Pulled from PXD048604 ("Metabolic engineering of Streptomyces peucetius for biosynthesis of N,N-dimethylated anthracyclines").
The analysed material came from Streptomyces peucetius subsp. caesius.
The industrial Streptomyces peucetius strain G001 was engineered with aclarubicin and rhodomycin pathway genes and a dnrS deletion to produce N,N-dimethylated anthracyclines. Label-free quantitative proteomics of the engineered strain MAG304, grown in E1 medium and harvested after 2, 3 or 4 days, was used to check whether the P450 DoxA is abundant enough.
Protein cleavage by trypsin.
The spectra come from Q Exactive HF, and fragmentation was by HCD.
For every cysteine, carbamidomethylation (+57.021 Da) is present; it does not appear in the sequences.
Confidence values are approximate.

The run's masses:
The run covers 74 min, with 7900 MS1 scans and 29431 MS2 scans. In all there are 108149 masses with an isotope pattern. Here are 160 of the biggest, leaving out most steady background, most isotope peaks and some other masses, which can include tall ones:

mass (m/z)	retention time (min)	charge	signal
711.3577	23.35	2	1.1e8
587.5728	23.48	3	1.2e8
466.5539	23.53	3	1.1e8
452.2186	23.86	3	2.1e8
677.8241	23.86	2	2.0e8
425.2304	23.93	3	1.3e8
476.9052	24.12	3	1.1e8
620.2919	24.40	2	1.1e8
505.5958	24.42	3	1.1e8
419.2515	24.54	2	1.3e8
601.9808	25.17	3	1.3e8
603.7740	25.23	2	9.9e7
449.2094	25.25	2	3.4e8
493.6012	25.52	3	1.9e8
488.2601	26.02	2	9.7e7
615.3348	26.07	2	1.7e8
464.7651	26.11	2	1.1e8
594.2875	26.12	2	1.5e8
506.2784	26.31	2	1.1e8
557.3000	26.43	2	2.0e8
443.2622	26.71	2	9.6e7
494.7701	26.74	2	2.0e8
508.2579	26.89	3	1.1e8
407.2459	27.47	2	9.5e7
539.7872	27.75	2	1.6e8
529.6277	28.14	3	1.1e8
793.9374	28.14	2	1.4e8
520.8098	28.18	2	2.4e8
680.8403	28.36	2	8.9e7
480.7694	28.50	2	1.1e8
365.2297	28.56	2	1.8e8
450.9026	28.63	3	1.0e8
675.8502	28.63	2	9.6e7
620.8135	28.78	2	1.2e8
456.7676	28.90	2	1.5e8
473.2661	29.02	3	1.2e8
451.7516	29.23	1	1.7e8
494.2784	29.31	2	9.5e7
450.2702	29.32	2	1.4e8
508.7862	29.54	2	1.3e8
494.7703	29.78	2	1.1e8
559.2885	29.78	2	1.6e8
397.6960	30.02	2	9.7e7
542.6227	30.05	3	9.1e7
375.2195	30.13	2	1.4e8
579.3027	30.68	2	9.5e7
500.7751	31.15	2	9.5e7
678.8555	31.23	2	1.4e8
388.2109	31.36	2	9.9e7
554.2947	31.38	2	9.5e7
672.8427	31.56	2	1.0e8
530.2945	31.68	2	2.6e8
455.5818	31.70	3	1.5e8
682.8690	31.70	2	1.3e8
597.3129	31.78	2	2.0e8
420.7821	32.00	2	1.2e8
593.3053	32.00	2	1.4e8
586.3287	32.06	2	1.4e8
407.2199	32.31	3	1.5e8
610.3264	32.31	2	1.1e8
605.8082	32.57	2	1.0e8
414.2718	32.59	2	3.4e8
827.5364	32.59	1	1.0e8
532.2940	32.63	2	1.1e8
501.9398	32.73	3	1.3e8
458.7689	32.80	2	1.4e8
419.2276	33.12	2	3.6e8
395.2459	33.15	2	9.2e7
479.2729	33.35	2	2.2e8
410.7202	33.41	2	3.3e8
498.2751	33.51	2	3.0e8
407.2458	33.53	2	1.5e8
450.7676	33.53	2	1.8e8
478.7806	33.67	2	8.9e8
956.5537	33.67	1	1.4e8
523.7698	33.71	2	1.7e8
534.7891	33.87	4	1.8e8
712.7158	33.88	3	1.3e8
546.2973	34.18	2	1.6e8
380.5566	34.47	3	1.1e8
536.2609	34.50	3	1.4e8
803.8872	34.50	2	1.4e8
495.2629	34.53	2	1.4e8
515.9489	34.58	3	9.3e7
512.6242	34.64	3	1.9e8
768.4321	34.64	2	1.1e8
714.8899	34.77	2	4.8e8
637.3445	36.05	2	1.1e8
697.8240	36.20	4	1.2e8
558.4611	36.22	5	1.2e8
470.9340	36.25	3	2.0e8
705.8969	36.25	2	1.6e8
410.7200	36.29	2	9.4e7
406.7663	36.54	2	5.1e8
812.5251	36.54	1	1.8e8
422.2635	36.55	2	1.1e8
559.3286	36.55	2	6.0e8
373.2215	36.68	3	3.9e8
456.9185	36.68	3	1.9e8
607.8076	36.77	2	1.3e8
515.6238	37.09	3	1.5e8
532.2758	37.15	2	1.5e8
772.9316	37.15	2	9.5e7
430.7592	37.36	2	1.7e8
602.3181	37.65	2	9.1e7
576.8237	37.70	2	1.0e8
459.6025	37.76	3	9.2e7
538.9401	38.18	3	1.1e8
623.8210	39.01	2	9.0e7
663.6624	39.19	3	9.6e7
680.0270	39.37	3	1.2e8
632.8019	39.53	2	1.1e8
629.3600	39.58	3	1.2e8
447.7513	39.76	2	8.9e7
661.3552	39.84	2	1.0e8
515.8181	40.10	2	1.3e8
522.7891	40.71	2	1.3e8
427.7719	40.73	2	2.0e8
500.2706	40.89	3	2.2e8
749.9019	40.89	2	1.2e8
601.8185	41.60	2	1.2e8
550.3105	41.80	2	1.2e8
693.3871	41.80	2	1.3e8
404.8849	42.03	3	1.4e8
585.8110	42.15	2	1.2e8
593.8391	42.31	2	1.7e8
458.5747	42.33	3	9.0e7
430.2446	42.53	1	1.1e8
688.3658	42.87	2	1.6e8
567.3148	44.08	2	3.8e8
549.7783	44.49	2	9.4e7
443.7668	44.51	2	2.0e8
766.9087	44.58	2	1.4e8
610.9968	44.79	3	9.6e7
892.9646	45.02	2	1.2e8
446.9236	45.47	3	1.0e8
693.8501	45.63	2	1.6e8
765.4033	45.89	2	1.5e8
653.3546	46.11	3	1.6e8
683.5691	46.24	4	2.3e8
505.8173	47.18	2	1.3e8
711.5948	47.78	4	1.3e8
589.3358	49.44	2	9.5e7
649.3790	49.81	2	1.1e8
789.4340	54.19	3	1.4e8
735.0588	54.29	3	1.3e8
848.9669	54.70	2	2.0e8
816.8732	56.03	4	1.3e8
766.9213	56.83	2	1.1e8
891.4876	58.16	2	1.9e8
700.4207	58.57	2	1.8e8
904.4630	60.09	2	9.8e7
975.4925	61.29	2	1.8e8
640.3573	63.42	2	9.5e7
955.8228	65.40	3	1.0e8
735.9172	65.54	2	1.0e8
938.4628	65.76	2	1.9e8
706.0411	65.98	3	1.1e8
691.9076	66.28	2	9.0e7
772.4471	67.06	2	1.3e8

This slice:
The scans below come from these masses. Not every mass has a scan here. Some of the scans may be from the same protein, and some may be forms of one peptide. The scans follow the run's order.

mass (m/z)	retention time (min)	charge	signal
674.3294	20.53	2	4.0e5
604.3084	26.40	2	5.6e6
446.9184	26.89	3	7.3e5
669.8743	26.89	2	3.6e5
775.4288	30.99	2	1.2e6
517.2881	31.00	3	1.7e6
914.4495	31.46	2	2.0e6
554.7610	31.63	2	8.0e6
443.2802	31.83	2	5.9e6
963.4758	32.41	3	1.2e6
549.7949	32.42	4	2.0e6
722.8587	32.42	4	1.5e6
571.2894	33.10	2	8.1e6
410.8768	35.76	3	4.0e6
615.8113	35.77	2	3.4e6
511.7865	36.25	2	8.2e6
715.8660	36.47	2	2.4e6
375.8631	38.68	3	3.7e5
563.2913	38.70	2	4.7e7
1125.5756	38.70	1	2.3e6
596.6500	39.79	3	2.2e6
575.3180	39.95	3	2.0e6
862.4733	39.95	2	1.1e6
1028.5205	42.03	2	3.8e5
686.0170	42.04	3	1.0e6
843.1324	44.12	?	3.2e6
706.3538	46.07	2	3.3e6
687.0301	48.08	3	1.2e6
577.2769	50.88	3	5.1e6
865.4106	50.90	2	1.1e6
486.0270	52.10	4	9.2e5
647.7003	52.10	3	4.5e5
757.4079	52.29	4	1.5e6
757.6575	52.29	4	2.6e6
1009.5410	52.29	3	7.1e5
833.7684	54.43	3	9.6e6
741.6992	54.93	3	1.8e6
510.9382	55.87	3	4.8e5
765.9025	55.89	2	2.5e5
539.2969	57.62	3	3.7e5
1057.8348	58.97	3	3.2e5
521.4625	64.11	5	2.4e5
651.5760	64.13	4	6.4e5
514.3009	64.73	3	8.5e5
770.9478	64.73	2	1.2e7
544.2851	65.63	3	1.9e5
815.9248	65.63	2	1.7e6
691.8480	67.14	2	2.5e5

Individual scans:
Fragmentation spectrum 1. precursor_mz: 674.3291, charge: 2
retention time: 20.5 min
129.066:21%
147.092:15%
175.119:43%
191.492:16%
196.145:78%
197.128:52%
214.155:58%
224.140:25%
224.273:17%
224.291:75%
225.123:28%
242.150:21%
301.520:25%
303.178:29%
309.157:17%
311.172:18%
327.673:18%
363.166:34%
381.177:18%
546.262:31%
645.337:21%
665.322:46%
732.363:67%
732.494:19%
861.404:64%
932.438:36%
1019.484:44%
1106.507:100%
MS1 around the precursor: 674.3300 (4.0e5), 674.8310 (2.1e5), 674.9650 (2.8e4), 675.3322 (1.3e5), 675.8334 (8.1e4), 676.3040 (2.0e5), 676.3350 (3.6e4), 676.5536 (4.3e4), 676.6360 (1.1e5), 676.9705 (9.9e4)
Explained peaks: 175.12: y1, 303.18: y2, 546.26: y4, 645.34: y5, 732.36: y6, 861.40: y7, 932.44: y8, 1019.48: y9, 1106.51: y10, 242.15: b2, 224.14: b2-H2O, 225.12: b2-NH3, 311.17: b3-H2O, 214.16: a2, 665.32: prec-H2O++
Top candidate: QLSSAESVNEQR 0.99

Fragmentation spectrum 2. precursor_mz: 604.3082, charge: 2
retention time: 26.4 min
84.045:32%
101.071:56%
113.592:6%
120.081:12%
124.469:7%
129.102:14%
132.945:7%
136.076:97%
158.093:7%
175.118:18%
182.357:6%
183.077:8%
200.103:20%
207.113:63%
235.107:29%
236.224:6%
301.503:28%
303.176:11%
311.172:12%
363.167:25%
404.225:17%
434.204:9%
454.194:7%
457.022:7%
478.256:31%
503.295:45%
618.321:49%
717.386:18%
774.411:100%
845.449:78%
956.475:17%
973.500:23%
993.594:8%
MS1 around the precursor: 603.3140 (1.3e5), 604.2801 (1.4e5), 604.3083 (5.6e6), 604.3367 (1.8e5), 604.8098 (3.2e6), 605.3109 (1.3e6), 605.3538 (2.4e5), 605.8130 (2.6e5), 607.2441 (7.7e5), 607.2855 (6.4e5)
Explained peaks: 175.12: y1, 303.18: y3, 404.23: y4, 503.30: y5, 618.32: y6, 717.39: y7, 774.41: y8, 845.45: y9, 973.50: y10, 235.11: b2, 363.17: b3, 434.20: b4, 158.09: y1-NH3, 956.48: y10-NH3, 478.26: y10-H2O++, 207.11: a2, 200.10: AQ internal, 84.05: imm Q-NH3, 101.07: imm Q, 136.08: imm Y
Top candidate: YAQAGVDVTGAR 0.99

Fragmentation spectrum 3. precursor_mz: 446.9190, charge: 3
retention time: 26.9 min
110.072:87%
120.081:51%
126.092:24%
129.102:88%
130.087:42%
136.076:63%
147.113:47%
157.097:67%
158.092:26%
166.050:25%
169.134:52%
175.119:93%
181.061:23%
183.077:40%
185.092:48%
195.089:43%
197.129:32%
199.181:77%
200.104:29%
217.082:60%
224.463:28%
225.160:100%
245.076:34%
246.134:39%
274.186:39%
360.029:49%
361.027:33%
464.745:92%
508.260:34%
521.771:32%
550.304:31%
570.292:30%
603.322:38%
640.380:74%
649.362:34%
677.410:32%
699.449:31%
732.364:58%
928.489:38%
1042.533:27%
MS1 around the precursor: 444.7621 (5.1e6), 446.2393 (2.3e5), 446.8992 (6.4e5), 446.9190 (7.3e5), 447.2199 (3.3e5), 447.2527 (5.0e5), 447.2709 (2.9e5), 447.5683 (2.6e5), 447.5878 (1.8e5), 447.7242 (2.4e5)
Explained peaks: 175.12: y1, 603.32: y5, 732.36: y6, 928.49: y8, 464.75: y8++, 508.26: y9++, 158.09: y1-NH3, 199.18: a2
Top candidate: ILPSPVEGKENR 0.90

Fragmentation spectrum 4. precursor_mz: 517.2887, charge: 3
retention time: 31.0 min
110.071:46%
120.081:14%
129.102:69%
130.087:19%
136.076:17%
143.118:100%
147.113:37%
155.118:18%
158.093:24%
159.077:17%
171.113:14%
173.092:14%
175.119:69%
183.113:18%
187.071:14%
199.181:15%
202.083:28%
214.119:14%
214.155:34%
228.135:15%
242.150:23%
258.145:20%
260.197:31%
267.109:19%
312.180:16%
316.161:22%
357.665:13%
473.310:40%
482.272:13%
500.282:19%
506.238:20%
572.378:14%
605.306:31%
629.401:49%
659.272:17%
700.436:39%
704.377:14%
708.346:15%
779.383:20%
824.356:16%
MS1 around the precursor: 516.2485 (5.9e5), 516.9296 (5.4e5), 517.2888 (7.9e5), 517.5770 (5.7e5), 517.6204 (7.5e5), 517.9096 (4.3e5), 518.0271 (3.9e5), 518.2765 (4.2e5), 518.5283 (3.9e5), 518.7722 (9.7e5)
Explained peaks: 147.11: y1, 260.20: y2, 473.31: y5, 572.38: y6, 629.40: y7, 700.44: y8, 202.08: b2, 708.35: b7, 779.38: b8, 129.10: y1-H2O, 130.09: y1-NH3, 214.12: AAA internal, 228.14: AGV internal, 110.07: imm H
Top candidate: SNIGHAQAAAGVGGVIK 0.99

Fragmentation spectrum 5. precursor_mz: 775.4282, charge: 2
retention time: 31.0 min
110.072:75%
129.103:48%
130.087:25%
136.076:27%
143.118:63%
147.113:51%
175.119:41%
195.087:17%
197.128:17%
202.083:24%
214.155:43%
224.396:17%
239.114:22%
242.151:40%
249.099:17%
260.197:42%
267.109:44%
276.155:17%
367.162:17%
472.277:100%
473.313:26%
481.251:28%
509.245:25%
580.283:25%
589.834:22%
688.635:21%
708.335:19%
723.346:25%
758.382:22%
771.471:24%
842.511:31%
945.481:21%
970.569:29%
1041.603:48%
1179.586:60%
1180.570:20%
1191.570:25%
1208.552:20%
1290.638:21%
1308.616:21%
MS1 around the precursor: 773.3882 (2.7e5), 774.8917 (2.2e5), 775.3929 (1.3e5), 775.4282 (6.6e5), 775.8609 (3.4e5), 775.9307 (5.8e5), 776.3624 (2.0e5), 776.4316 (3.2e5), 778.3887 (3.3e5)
The same neutral mass as scan 4, in a different charge state and at about the same time. Shared peaks include scan 4's b2, b7, y1, y2 and y5.
Explained peaks: 147.11: y1, 260.20: y2, 473.31: y5, 771.47: y9, 842.51: y10, 970.57: y11, 1041.60: y12, 589.83: y13++, 202.08: b2, 509.25: b5, 580.28: b6, 708.34: b7, 1191.57: b14, 1290.64: b15, 129.10: y1-H2O, 130.09: y1-NH3, 481.25: a5, 110.07: imm H
Top candidate: SNIGHAQAAAGVGGVIK 0.99

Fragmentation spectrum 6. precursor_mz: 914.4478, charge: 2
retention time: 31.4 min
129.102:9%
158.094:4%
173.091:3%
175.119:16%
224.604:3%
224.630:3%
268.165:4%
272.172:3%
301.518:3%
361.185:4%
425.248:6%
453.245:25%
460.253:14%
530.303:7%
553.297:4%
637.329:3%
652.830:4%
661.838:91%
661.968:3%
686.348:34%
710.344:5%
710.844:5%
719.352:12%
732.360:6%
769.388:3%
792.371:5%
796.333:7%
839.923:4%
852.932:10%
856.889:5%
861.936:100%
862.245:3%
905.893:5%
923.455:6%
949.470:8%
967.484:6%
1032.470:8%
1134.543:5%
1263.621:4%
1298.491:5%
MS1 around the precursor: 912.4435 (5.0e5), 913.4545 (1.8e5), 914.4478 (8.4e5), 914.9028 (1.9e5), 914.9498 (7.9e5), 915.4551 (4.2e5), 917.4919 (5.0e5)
Explained peaks: -
Top candidate: not identified

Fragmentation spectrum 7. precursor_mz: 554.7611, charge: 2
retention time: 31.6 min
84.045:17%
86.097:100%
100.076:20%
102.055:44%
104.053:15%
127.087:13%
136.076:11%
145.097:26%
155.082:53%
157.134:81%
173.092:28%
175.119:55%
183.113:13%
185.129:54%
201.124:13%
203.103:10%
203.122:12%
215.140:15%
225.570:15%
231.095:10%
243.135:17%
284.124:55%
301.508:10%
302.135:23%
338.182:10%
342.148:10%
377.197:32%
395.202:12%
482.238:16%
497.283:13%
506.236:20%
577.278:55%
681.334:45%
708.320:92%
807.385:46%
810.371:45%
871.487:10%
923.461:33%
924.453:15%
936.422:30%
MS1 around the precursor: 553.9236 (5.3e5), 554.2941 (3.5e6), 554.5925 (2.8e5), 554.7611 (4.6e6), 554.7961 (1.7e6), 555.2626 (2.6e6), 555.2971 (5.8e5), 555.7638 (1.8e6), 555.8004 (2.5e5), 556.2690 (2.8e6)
Explained peaks: 175.12: y1, 377.20: y3, 506.24: y4, 577.28: y5, 708.32: y6, 807.39: y7, 936.42: y8, 173.09: b2, 302.14: b3, 155.08: b2-H2O, 284.12: b3-H2O, 145.10: a2, 203.10: TE-CO internal, 231.10: TE internal, 84.05: imm E-H2O, 102.06: imm E, 104.05: imm M
Top candidate: ATEVMAEAMR 0.99

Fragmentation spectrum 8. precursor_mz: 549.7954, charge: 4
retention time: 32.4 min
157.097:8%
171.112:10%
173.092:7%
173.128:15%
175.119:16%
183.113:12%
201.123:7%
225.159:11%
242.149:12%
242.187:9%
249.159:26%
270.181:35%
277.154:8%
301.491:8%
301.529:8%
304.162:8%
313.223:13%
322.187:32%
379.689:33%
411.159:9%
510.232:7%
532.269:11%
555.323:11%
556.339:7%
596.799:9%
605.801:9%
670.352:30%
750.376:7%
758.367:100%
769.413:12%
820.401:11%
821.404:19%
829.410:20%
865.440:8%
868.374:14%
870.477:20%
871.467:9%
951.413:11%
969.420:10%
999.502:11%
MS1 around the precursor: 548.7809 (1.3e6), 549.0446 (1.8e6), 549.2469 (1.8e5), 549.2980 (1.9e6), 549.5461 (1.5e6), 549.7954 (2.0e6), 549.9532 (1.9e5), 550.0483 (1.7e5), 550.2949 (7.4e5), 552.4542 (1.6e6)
Explained peaks: -
Top candidate: not identified

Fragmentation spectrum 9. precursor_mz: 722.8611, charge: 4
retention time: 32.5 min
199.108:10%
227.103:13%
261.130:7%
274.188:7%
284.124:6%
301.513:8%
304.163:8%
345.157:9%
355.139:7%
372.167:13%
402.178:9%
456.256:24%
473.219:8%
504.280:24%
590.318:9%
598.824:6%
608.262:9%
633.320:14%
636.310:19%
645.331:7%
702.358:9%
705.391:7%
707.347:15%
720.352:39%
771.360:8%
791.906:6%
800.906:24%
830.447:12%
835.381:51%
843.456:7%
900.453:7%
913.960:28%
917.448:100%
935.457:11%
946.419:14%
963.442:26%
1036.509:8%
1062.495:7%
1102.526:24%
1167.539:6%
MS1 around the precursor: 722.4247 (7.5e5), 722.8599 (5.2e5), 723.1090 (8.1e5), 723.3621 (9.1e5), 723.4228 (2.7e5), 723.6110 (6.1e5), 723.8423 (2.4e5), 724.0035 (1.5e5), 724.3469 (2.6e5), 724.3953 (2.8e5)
Explained peaks: 304.16: y2, 504.28: y4, 633.32: y5, 720.35: y6, 835.38: y7, 963.44: y8, 1062.50: y9, 645.33: b5, 702.36: b6, 830.45: b7, 598.82: b11++, 800.91: b15++, 913.96: b17++, 946.42: y8-NH3, 473.22: y8-H2O++, 590.32: b11-NH3++, 791.91: b15-H2O++, 199.11: PT internal, 227.10: PE internal, 284.12: GPE internal
Top candidate: RPEYVGKPAPTPYSGPEVQDSETVER 0.90

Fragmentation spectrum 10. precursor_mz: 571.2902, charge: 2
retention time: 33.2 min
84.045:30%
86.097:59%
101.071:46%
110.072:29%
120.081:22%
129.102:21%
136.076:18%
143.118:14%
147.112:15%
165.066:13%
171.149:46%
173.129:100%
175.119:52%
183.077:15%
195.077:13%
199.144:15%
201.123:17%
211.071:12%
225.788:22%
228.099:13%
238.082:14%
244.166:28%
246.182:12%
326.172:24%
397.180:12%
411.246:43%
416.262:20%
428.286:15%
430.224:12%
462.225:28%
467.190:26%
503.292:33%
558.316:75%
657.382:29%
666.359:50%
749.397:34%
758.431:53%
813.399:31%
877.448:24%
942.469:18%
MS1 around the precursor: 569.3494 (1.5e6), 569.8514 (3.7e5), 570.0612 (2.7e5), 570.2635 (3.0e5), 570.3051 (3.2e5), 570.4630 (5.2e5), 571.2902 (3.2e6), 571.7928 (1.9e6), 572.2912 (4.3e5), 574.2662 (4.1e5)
Explained peaks: 175.12: y1, 416.26: y4, 503.29: y5, 666.36: y6, 813.40: y7, 201.12: b2, 749.40: y7-CH4SO, 877.45: y8-CH4SO, 462.23: y8-H2O++, 173.13: a2, 84.05: imm Q-NH3, 86.10: imm L/I, 101.07: imm Q, 136.08: imm Y
Top candidate: SLQM(ox)YSGALR 0.99

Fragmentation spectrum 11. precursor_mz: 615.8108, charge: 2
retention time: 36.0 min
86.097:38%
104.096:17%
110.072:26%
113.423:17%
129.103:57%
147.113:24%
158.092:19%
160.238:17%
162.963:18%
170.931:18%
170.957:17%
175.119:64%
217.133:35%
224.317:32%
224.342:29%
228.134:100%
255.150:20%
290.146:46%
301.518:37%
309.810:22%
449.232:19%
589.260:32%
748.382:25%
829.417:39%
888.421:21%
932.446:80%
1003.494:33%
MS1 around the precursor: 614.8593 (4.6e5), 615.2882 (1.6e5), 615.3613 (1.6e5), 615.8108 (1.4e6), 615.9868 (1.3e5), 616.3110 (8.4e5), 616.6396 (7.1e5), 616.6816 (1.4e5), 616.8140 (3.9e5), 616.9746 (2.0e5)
Explained peaks: 175.12: y1, 290.15: y2, 589.26: y5, 932.45: y8, 1003.49: y9, 228.13: b2, 158.09: y1-NH3
Top candidate: VQAPFVSPDDR 0.99

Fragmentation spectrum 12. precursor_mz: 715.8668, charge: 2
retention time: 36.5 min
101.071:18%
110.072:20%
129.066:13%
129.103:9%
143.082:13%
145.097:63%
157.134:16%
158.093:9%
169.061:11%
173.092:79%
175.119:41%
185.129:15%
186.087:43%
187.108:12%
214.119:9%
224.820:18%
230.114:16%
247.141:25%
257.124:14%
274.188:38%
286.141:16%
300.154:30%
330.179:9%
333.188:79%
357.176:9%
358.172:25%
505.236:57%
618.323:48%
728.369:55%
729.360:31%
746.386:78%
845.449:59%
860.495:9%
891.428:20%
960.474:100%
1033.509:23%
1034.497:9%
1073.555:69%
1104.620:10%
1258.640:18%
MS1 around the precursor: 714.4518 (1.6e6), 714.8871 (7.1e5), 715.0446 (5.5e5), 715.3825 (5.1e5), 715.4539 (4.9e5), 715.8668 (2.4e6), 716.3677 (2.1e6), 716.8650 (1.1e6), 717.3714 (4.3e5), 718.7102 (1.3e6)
Explained peaks: 175.12: y1, 333.19: y3, 505.24: y5, 618.32: y6, 746.39: y7, 845.45: y8, 960.47: y9, 1073.56: y10, 1258.64: y12, 173.09: b2, 230.11: b3, 358.17: b4, 158.09: y1-NH3, 728.37: y7-H2O, 729.36: y7-NH3, 145.10: a2, 330.18: a4, 129.07: AG internal, 186.09: GQ internal, 257.12: AGQ internal, 286.14: LGD internal, 357.18: QLD internal, 101.07: imm Q
Top candidate: TAGQLDVQLGDTGR 0.99

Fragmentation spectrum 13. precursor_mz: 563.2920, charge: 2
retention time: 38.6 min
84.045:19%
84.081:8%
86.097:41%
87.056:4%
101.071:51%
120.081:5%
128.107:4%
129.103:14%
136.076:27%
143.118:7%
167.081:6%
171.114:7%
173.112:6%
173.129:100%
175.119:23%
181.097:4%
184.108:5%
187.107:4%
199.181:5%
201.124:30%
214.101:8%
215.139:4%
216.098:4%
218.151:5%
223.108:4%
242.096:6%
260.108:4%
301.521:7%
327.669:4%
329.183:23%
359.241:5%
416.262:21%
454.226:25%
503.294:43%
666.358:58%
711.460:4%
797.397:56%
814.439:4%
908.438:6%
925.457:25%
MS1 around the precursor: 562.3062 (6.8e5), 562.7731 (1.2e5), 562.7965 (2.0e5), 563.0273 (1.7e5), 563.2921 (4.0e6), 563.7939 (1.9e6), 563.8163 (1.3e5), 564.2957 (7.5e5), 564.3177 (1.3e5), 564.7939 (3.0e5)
Against scan 10, the neutral mass is about 16.00 Da lighter. The peaks in common include scan 10's b2, y1, y4, y5 and y6. Moved by the same mass: scan 10's y7 to 797.40.
Explained peaks: 175.12: y1, 359.24: y3, 416.26: y4, 503.29: y5, 666.36: y6, 797.40: y7, 925.46: y8, 201.12: b2, 329.18: b3, 908.44: y8-NH3, 454.23: y8-H2O++, 173.13: a2, 216.10: SGA internal, 260.11: QM internal, 84.05: imm Q-NH3, 86.10: imm L/I, 101.07: imm Q, 136.08: imm Y
Top candidate: SLQMYSGALR 0.99

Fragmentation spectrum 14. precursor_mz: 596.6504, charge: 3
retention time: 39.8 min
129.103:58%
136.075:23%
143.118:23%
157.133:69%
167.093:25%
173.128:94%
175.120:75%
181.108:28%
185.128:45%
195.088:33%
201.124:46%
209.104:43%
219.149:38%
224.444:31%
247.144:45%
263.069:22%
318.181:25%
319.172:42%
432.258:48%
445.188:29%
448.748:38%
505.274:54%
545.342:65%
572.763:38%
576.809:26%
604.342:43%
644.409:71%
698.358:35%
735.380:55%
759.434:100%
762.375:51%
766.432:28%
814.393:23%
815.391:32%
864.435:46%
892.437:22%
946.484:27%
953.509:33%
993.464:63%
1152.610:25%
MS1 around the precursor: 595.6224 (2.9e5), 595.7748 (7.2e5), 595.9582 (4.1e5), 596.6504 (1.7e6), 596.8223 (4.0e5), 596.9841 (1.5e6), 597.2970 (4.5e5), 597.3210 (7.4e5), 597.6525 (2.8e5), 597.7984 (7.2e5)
Explained peaks: 175.12: y1, 319.17: y3, 432.26: y4, 545.34: y5, 644.41: y6, 759.43: y7, 448.75: y8++, 953.51: y9, 1152.61: y12, 576.81: y12++, 698.36: y14++, 185.13: b2, 892.44: b10, 572.76: b12++, 735.38: b15++, 157.13: a2, 167.09: HG-CO internal, 181.11: AH-CO internal, 195.09: HG internal, 209.10: AH internal
Top candidate: ALAHGWGAAGHDVLLGSR 0.99

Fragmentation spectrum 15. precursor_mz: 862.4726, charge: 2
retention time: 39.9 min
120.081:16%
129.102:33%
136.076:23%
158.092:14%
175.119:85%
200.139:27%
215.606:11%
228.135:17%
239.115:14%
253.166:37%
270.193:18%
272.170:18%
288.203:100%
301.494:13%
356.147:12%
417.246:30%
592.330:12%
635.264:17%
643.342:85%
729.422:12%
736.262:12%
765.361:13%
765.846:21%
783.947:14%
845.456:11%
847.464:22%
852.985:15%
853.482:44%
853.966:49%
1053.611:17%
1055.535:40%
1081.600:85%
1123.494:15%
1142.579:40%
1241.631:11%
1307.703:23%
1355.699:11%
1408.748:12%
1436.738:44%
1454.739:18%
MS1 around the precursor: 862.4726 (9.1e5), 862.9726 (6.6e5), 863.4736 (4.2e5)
Explained peaks: 175.12: y1, 288.20: y2, 417.25: y3, 643.34: y5, 1055.54: y9, 1142.58: y10, 1241.63: y11, 1454.74: y13, 270.19: b2, 853.48: b8, 1081.60: b10, 1307.70: b12, 1436.74: b13, 158.09: y1-NH3, 253.17: b2-NH3, 1053.61: a10, 1408.75: a13, 853.97: prec-NH3++, 356.15: EPE internal
Top candidate: LRVNVSPSVEPEELR 0.99

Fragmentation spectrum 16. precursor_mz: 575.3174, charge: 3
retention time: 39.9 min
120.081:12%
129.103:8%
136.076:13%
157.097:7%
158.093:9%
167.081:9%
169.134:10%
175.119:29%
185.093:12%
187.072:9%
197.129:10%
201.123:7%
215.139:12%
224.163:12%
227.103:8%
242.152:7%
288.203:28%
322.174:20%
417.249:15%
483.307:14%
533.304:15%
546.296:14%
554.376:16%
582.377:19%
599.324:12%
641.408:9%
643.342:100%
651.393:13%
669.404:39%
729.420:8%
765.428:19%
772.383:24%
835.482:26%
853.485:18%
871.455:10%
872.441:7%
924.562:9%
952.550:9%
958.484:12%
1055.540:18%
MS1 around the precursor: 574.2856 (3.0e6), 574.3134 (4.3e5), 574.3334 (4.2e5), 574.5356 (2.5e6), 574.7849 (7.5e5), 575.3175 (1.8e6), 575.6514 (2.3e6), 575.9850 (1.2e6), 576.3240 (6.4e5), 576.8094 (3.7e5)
The same neutral mass as scan 15, at another charge and at about the same time. Shared peaks include that scan's b8, y1, y2, y3, y5 and y9.
Explained peaks: 175.12: y1, 288.20: y2, 417.25: y3, 546.30: y4, 643.34: y5, 322.17: y5++, 772.38: y6, 871.46: y7, 958.48: y8, 1055.54: y9, 483.31: b4, 242.15: b4++, 582.38: b5, 669.40: b6, 853.49: b8, 952.55: b9, 158.09: y1-NH3, 651.39: b6-H2O, 835.48: b8-H2O, 554.38: a5, 641.41: a6, 924.56: a9, 157.10: SP-CO internal, 167.08: SP-H2O internal, 185.09: SP internal, 227.10: EP internal
Top candidate: LRVNVSPSVEPEELR 0.99

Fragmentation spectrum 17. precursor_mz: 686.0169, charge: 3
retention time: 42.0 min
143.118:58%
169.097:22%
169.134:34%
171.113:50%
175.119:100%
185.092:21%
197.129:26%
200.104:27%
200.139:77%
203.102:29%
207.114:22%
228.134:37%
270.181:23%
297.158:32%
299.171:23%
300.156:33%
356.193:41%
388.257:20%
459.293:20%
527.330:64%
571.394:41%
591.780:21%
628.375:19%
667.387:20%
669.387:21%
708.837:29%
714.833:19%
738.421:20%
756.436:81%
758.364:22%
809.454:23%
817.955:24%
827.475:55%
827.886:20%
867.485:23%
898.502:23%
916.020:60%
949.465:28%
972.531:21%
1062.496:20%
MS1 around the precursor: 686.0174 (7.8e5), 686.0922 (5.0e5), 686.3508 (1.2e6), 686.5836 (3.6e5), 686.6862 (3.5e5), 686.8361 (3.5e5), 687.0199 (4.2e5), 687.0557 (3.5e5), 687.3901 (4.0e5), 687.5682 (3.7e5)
Explained peaks: 175.12: y1, 527.33: y5, 628.38: y6, 756.44: y8, 827.48: y9, 898.50: y10, 171.11: b2, 270.18: b3, 758.36: b9, 667.39: y7-H2O, 738.42: y8-H2O, 143.12: a2, 169.10: PA internal, 200.10: AAG internal
Top candidate: GLVGDTGGTAEEAAAAGTPALAR 0.90

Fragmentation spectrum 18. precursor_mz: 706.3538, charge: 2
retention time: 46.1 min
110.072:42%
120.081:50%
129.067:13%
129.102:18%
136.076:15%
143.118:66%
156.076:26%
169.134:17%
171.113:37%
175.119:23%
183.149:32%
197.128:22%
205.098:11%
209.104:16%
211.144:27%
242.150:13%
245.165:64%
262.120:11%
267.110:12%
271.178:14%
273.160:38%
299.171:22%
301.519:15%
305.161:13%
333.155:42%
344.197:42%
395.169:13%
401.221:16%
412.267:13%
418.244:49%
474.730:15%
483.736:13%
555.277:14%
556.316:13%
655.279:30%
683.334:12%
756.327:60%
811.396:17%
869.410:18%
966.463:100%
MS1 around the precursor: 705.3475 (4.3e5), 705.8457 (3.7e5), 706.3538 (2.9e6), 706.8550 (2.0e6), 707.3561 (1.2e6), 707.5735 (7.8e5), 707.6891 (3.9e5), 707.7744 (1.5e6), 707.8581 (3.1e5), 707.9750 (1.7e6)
Explained peaks: 156.08: y1, 655.28: y6, 756.33: y7, 869.41: y8, 966.46: y9, 483.74: y9++, 171.11: b2, 242.15: b3, 299.17: b4, 267.11: y2-NH3, 395.17: y3-NH3, 474.73: y9-H2O++, 143.12: a2, 271.18: a4, 129.07: AG internal, 183.15: PL-CO internal, 205.10: GF internal, 211.14: PL internal, 555.28: PLTGGE internal, 110.07: imm H, 120.08: imm F
Top candidate: GIAGFPLTGGEQQH 0.99

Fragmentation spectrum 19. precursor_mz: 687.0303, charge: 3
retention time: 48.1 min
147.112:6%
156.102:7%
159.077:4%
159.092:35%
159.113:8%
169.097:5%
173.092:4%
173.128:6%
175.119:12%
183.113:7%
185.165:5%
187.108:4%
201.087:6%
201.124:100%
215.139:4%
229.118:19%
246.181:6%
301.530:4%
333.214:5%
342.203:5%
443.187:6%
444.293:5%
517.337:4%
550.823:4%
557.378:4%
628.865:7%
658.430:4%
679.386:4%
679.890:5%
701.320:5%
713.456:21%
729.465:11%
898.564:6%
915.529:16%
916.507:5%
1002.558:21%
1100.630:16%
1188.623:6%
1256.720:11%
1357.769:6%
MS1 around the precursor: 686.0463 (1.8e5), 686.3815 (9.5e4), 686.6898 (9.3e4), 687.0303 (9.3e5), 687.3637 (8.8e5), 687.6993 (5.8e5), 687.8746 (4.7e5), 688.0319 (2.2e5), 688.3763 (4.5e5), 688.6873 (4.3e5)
Explained peaks: 147.11: y1, 246.18: y2, 333.21: y3, 517.34: y5, 713.46: y7, 898.56: y9, 1100.63: y11, 550.82: y11++, 1256.72: y13, 628.87: y13++, 1357.77: y14, 679.39: y14++, 229.12: b2, 215.14: y4-NH3++, 201.12: a2, 159.08: GT internal, 159.09: imm W, 679.89: y14++ isotope
Top candidate: DIEGTWTGVSDGKPVALSVK 0.99
Further peaks fit a co-eluting peptide: SVWSGEATLVVAR (2+, m/z 687.87): 175.12: y1, 187.11: b2, 444.29: y4, 557.38: y5, 729.47: y7, 915.53: y9, 1002.56: y10

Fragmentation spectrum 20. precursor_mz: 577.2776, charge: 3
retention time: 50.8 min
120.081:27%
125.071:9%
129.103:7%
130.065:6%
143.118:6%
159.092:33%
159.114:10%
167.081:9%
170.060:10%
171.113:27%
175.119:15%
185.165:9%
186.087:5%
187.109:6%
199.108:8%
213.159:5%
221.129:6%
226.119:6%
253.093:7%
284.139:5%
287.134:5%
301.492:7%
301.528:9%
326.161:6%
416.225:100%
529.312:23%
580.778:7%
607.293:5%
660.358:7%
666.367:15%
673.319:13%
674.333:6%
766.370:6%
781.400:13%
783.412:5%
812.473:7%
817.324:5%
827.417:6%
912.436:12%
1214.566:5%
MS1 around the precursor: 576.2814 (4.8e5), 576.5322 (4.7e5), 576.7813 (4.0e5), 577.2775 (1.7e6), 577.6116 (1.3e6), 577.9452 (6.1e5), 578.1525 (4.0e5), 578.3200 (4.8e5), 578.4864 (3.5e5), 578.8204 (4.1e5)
Explained peaks: 175.12: y1, 416.23: y4, 529.31: y5, 666.37: y6, 781.40: y7, 912.44: y8, 580.78: y10++, 673.32: y12++, 766.37: y13++, 199.11: b2, 171.11: a2, 186.09: GQ internal, 253.09: DH internal, 284.14: PW internal, 287.13: GQT internal, 120.08: imm F, 159.09: imm W
Top candidate: TPWGQTFMDHLPSGR 0.99

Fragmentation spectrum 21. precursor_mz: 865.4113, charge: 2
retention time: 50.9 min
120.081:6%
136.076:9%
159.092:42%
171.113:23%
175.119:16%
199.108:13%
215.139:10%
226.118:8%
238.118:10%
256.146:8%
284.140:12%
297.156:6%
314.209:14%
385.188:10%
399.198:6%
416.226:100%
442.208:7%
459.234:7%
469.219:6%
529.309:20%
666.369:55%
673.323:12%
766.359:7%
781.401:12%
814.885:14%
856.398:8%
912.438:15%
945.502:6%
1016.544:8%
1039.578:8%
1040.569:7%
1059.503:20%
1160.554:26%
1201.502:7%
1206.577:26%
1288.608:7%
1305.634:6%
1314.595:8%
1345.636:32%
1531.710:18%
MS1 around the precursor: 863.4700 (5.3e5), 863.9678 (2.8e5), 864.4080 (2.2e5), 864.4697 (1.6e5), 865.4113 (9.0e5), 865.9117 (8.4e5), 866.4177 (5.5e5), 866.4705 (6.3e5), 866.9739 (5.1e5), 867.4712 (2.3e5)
Same neutral mass as scan 20, at another charge and at about the same time. The peaks in common include scan 20's y1, y4, y5, y6, y7, y8, y12++ and y13++.
Explained peaks: 175.12: y1, 416.23: y4, 529.31: y5, 666.37: y6, 781.40: y7, 912.44: y8, 1059.50: y9, 1160.55: y10, 1288.61: y11, 1345.64: y12, 673.32: y12++, 1531.71: y13, 766.36: y13++, 814.89: y14++, 199.11: b2, 385.19: b3, 442.21: b4, 1201.50: b10, 1314.60: b11, 399.20: y4-NH3, 171.11: a2, 856.40: prec-H2O++, 256.15: PW-CO internal, 284.14: PW internal, 469.22: PWGQ internal, 120.08: imm F, 159.09: imm W
Top candidate: TPWGQTFMDHLPSGR 0.99

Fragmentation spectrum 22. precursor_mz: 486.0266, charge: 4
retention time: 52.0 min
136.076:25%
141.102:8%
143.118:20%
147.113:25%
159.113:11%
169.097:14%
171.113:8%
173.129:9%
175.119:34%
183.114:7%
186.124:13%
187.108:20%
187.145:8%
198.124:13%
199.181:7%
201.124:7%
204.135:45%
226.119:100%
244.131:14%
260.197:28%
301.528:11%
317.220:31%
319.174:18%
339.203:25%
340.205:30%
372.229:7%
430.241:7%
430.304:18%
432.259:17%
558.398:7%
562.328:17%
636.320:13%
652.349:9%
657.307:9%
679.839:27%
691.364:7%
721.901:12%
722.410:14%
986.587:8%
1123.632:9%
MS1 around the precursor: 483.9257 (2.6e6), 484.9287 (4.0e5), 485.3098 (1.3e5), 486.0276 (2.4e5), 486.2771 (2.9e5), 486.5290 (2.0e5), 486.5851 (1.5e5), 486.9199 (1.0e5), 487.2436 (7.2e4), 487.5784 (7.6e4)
Explained peaks: 147.11: y1, 204.14: y2, 317.22: y3, 159.11: y3++, 430.30: y4, 558.40: y5, 986.59: y9, 1123.63: y10, 562.33: y10++, 721.90: y13++, 319.17: b9+++, 186.12: y2-H2O, 187.11: a2, 136.08: imm Y
Top candidate: VDKGVGYVHAEIDKLLGK 0.90

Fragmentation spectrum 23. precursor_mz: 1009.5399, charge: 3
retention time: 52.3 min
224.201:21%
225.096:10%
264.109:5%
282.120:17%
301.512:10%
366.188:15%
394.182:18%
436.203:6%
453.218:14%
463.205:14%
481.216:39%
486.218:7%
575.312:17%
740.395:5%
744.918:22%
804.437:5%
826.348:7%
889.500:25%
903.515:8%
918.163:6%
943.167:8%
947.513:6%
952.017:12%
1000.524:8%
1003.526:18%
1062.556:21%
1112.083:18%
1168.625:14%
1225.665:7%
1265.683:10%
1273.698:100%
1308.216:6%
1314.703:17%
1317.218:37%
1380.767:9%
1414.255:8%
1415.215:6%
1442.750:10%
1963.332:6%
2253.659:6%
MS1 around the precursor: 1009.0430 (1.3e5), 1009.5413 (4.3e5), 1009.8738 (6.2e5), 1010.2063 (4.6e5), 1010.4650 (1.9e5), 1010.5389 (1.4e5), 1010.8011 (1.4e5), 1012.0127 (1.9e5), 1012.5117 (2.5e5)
Explained peaks: 1380.77: y13, 889.50: y16++, 1062.56: y19++, 1112.08: y20++, 1168.63: y21++, 1273.70: y23++, 1317.22: y24++, 1414.26: y26++, 943.17: y26+++, 394.18: b4, 481.22: b5, 804.44: b8, 903.52: b9, 1265.68: y12-H2O, 1308.22: y24-H2O++, 463.21: b5-H2O, 366.19: a4, 453.22: a5, 1003.53: prec-H2O+++, 225.10: HS internal, 264.11: GHS-H2O internal, 282.12: GHS internal
Top candidate: AQGHSPLLVACDLQRPNAVNQLAVVAER 0.90

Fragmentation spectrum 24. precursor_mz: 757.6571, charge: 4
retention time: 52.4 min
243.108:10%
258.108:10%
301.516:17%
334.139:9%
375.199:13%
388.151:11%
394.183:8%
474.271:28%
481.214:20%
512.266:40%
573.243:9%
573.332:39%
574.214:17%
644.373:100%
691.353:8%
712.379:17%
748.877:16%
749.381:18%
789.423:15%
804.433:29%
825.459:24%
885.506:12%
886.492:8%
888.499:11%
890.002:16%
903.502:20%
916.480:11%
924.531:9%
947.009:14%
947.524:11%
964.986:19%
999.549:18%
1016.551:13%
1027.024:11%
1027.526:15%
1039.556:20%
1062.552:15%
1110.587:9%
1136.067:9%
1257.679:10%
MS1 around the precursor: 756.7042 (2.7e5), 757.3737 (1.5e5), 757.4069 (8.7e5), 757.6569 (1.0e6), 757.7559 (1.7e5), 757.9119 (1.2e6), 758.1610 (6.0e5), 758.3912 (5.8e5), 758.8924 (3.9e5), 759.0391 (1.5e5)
Explained peaks: 375.20: y3, 474.27: y4, 573.33: y5, 644.37: y6, 885.51: y8, 999.55: y9, 947.01: y17++, 1027.02: y18++, 1062.55: y19++, 394.18: b4, 481.21: b5, 691.35: b7, 804.43: b8, 903.50: b9, 964.99: b18++, 886.49: b9-NH3, 243.11: NQ internal, 1027.53: y18++ isotope
Top candidate: AQGHSPLLVACDLQRPNAVNQLAVVAER picked at isotope +1 0.99

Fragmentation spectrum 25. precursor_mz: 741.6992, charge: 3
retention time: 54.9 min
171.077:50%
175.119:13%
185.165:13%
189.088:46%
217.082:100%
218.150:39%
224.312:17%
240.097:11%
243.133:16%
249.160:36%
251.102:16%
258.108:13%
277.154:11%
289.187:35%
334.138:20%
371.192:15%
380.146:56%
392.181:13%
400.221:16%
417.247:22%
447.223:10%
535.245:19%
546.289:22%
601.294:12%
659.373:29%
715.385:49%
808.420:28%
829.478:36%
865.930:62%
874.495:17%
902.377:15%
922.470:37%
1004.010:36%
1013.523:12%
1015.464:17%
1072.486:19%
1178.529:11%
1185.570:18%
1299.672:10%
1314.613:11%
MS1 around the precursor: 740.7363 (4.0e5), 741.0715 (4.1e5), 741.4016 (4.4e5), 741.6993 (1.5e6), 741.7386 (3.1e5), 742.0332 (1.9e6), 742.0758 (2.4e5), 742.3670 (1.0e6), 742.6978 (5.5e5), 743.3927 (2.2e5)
Explained peaks: 218.15: y2, 289.19: y3, 417.25: y4, 546.29: y5, 659.37: y6, 829.48: y8, 715.39: y13++, 808.42: y15++, 865.93: y16++, 922.47: y17++, 1004.01: y18++, 217.08: b2, 380.15: b3, 1178.53: b10, 400.22: y4-NH3, 189.09: a2, 240.10: EQ-H2O internal, 243.13: LE internal, 249.16: YL-CO internal, 258.11: EQ internal, 277.15: YL internal, 371.19: LEQ internal, 392.18: DYL internal
Top candidate: TDYLDADLRDTDGILEQAAK 0.99

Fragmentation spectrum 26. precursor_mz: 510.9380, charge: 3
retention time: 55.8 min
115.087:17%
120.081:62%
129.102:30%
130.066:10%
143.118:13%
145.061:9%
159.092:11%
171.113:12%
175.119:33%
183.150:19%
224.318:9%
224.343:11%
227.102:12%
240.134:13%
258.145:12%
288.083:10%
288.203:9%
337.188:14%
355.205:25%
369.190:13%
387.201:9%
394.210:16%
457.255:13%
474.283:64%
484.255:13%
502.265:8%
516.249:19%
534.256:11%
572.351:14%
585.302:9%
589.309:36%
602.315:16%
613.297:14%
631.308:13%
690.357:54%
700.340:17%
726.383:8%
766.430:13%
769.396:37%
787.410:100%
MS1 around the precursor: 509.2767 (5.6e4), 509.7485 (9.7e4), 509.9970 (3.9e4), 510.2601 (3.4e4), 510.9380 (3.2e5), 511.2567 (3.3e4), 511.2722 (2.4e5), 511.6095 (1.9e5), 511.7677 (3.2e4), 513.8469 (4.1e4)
Explained peaks: 175.12: y1, 288.20: y2, 474.28: y3, 589.31: y4, 690.36: y5, 787.41: y6, 394.21: y6++, 258.15: b2, 534.26: b4, 631.31: b5, 457.26: y3-NH3, 769.40: y6-H2O, 240.13: b2-H2O, 387.20: b3-H2O, 516.25: b4-H2O, 613.30: b5-H2O, 726.38: b6-H2O, 227.10: EP internal, 502.27: KFEP internal, 120.08: imm F, 159.09: imm W
Top candidate: EKFEPLPTDWLR 0.99

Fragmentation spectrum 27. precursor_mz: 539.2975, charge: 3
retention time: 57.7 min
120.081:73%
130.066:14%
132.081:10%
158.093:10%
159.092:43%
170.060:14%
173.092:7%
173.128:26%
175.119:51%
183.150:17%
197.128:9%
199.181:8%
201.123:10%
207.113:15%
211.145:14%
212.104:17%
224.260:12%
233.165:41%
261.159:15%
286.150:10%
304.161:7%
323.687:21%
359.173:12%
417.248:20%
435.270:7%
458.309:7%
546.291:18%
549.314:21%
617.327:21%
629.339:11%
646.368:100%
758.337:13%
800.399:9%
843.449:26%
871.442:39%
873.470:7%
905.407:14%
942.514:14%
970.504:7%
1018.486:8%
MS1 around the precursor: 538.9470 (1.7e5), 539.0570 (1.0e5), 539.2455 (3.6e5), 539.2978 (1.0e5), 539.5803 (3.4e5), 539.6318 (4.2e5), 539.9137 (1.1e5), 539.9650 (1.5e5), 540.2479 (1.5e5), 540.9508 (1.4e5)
Explained peaks: 175.12: y1, 435.27: y3, 549.31: y4, 646.37: y5, 323.69: y5++, 800.40: b7, 871.44: b8, 970.50: b9, 158.09: y1-NH3, 629.34: y5-NH3, 843.45: a8, 942.51: a9, 197.13: VP internal, 212.10: PN internal, 233.17: FL-CO internal, 261.16: FL internal, 359.17: PNF internal, 120.08: imm F, 159.09: imm W
Top candidate: ADRWLTGAVPNFLR 0.90

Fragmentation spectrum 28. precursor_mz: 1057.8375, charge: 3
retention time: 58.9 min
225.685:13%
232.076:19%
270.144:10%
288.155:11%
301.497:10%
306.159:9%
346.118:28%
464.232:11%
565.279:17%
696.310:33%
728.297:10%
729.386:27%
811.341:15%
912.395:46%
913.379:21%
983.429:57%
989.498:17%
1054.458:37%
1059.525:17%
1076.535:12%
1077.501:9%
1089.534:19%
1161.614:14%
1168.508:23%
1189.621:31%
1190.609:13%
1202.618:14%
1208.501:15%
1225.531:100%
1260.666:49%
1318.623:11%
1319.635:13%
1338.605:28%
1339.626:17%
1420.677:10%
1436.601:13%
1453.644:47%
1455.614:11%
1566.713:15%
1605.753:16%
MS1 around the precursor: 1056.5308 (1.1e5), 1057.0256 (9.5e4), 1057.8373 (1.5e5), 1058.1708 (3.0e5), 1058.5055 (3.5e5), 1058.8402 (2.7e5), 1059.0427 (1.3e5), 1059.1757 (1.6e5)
Explained peaks: 306.16: y2, 464.23: y4, 565.28: y5, 696.31: y6, 811.34: y7, 912.40: y8, 983.43: y9, 1054.46: y10, 1168.51: y11, 1225.53: y12, 1338.61: y13, 1453.64: y14, 1566.71: y15, 288.16: b3, 729.39: b7, 989.50: b9, 1076.54: b10, 1189.62: b11, 1260.67: b12, 1420.68: b13, 1605.75: b15, 1059.53: b20++, 1208.50: y12-NH3, 1436.60: y14-NH3, 1319.64: y25-H2O++, 270.14: b3-H2O, 232.08: AC internal, 346.12: CGQ internal
Top candidate: SLSLDGRPYSIACGQIDIGNAATDMTSAMR 0.99

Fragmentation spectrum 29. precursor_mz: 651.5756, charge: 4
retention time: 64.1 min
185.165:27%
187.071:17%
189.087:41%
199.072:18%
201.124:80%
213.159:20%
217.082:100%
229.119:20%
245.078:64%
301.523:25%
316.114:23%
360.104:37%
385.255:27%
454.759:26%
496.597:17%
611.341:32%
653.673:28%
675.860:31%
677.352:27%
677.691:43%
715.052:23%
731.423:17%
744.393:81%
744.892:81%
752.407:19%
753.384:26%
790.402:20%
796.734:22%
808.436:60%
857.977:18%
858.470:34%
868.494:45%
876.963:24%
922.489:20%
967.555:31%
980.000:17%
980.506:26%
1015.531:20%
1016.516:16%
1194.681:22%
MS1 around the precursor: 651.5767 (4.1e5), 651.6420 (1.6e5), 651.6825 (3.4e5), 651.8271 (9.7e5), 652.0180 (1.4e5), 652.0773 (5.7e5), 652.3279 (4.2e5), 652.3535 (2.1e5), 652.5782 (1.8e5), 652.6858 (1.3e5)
Explained peaks: 752.41: y6, 454.76: y7++, 611.34: y10++, 675.86: y11++, 744.39: y12++, 496.60: y12+++, 808.44: y13++, 857.98: y14++, 922.49: y15++, 980.00: y16++, 653.67: y16+++, 1015.53: y17++, 677.35: y17+++, 715.05: y18+++, 753.38: y19+++, 217.08: b2, 199.07: b2-H2O, 189.09: a2, 187.07: AD internal, 201.12: DL-CO internal, 229.12: DL internal, 245.08: DE internal, 316.11: ADE internal, 360.10: DED internal, 677.69: y17+++ isotope, 744.89: y12++ isotope, 980.51: y16++ isotope
Top candidate: TDEDLADEVKHEVVDRFFPVSR 0.99

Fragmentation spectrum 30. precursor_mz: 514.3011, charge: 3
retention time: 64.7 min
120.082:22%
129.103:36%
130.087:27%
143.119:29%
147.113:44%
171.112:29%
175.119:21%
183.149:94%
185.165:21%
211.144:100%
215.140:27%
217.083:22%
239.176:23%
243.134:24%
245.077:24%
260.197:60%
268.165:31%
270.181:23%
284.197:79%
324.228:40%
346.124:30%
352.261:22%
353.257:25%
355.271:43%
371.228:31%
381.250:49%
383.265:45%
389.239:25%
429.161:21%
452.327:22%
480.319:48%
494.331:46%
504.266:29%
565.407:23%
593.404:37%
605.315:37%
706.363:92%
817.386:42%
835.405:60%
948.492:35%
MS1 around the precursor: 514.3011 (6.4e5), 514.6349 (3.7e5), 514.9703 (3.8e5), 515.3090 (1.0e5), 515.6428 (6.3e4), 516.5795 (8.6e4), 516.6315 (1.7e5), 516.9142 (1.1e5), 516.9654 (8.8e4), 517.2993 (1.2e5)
Explained peaks: 147.11: y1, 260.20: y2, 389.24: y3, 504.27: y4, 605.32: y5, 706.36: y6, 835.41: y7, 948.49: y8, 171.11: b2, 284.20: b3, 383.27: b4, 480.32: b5, 593.40: b6, 129.10: y1-H2O, 130.09: y1-NH3, 371.23: y3-H2O, 817.39: y7-H2O, 143.12: a2, 355.27: a4, 452.33: a5, 565.41: a6, 183.15: PL-CO internal, 211.14: PL internal, 215.14: LE-CO internal, 217.08: TD internal, 243.13: LE internal, 245.08: DE internal, 270.18: GIV internal, 324.23: PLL internal, 346.12: TDE internal
Top candidate: IGIVPLLETTDELK 0.99

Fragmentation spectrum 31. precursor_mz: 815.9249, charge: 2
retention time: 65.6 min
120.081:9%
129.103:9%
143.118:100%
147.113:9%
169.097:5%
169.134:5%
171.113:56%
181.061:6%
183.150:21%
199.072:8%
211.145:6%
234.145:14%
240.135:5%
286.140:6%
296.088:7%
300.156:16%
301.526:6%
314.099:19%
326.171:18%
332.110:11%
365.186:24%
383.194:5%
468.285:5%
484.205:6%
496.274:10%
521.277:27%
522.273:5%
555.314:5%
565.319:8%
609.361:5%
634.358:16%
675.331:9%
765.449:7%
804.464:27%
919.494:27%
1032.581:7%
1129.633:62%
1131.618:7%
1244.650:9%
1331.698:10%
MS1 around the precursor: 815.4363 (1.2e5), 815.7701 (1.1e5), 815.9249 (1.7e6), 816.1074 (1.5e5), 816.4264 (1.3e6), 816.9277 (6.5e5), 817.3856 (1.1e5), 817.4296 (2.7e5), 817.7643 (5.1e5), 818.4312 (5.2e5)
Explained peaks: 147.11: y1, 234.15: y2, 365.19: y3, 521.28: y5, 634.36: y6, 804.46: y8, 919.49: y9, 1032.58: y10, 1129.63: y11, 565.32: y11++, 1244.65: y12, 1331.70: y13, 171.11: b2, 300.16: b3, 129.10: y1-H2O, 484.21: b5-H2O, 143.12: a2, 183.15: PI-CO internal, 211.15: PI internal, 286.14: IDG internal, 314.10: ESD-H2O internal, 326.17: DPI internal, 332.11: ESD internal, 383.19: PIDG internal, 496.27: PIDGL internal, 609.36: PIDGLL internal
Top candidate: GIESDPIDGLLGVMSK 0.99

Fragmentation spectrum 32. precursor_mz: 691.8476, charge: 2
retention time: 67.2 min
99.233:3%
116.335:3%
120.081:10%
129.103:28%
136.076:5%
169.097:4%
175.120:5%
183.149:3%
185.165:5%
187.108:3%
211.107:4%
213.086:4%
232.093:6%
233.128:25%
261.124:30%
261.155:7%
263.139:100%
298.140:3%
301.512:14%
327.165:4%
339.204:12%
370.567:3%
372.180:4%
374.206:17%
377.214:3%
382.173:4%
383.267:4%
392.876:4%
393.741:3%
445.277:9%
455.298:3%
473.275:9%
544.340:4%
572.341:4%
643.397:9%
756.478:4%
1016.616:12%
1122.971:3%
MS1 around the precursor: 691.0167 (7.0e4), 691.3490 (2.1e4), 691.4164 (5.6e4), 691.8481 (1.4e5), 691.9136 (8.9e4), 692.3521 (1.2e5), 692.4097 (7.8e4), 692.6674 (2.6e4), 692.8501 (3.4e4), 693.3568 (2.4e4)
Explained peaks: -
Top candidate: unknown

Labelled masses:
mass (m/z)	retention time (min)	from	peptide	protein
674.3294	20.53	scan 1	QLSSAESVNEQR	-
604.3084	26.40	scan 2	YAQAGVDVTGAR	-
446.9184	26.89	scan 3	ILPSPVEGKENR	-
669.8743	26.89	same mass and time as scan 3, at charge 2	ILPSPVEGKENR	-
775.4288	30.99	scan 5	SNIGHAQAAAGVGGVIK	-
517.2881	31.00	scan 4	SNIGHAQAAAGVGGVIK	-
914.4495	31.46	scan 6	unknown	-
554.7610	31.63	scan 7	ATEVMAEAMR	-
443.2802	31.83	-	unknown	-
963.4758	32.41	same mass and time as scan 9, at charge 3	RPEYVGKPAPTPYSGPEVQDSETVER	-
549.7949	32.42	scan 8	unknown	-
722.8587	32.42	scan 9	RPEYVGKPAPTPYSGPEVQDSETVER	-
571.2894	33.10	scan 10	SLQM(ox)YSGALR	-
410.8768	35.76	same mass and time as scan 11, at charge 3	VQAPFVSPDDR	LacI family transcriptional regulator (A0ABY6IDW0)
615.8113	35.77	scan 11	VQAPFVSPDDR	LacI family transcriptional regulator (A0ABY6IDW0)
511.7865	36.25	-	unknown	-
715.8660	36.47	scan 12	TAGQLDVQLGDTGR	-
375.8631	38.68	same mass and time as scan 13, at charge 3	SLQMYSGALR	-
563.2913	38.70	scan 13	SLQMYSGALR	-
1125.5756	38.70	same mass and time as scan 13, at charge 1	SLQMYSGALR	-
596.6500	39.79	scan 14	ALAHGWGAAGHDVLLGSR	-
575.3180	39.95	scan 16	LRVNVSPSVEPEELR	-
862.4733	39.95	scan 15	LRVNVSPSVEPEELR	-
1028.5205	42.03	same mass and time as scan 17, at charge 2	GLVGDTGGTAEEAAAAGTPALAR	-
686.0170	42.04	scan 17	GLVGDTGGTAEEAAAAGTPALAR	-
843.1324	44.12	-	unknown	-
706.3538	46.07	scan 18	GIAGFPLTGGEQQH	-
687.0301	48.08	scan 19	DIEGTWTGVSDGKPVALSVK	-
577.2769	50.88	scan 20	TPWGQTFMDHLPSGR	-
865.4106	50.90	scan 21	TPWGQTFMDHLPSGR	-
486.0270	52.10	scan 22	VDKGVGYVHAEIDKLLGK	-
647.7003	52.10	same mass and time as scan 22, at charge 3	VDKGVGYVHAEIDKLLGK	-
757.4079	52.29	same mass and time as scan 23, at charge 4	AQGHSPLLVACDLQRPNAVNQLAVVAER	-
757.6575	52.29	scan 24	AQGHSPLLVACDLQRPNAVNQLAVVAER picked at isotope +1	-
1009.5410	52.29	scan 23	AQGHSPLLVACDLQRPNAVNQLAVVAER	-
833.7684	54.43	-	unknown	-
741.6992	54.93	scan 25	TDYLDADLRDTDGILEQAAK	-
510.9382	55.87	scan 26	EKFEPLPTDWLR	-
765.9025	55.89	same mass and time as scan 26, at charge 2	EKFEPLPTDWLR	-
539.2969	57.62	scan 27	ADRWLTGAVPNFLR	-
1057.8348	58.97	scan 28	SLSLDGRPYSIACGQIDIGNAATDMTSAMR	-
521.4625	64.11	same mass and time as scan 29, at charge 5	TDEDLADEVKHEVVDRFFPVSR	-
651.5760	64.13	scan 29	TDEDLADEVKHEVVDRFFPVSR	-
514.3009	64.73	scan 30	IGIVPLLETTDELK	-
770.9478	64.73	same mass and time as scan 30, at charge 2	IGIVPLLETTDELK	-
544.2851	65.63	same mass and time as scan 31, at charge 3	GIESDPIDGLLGVMSK	-
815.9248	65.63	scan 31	GIESDPIDGLLGVMSK	-
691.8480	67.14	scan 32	unknown	-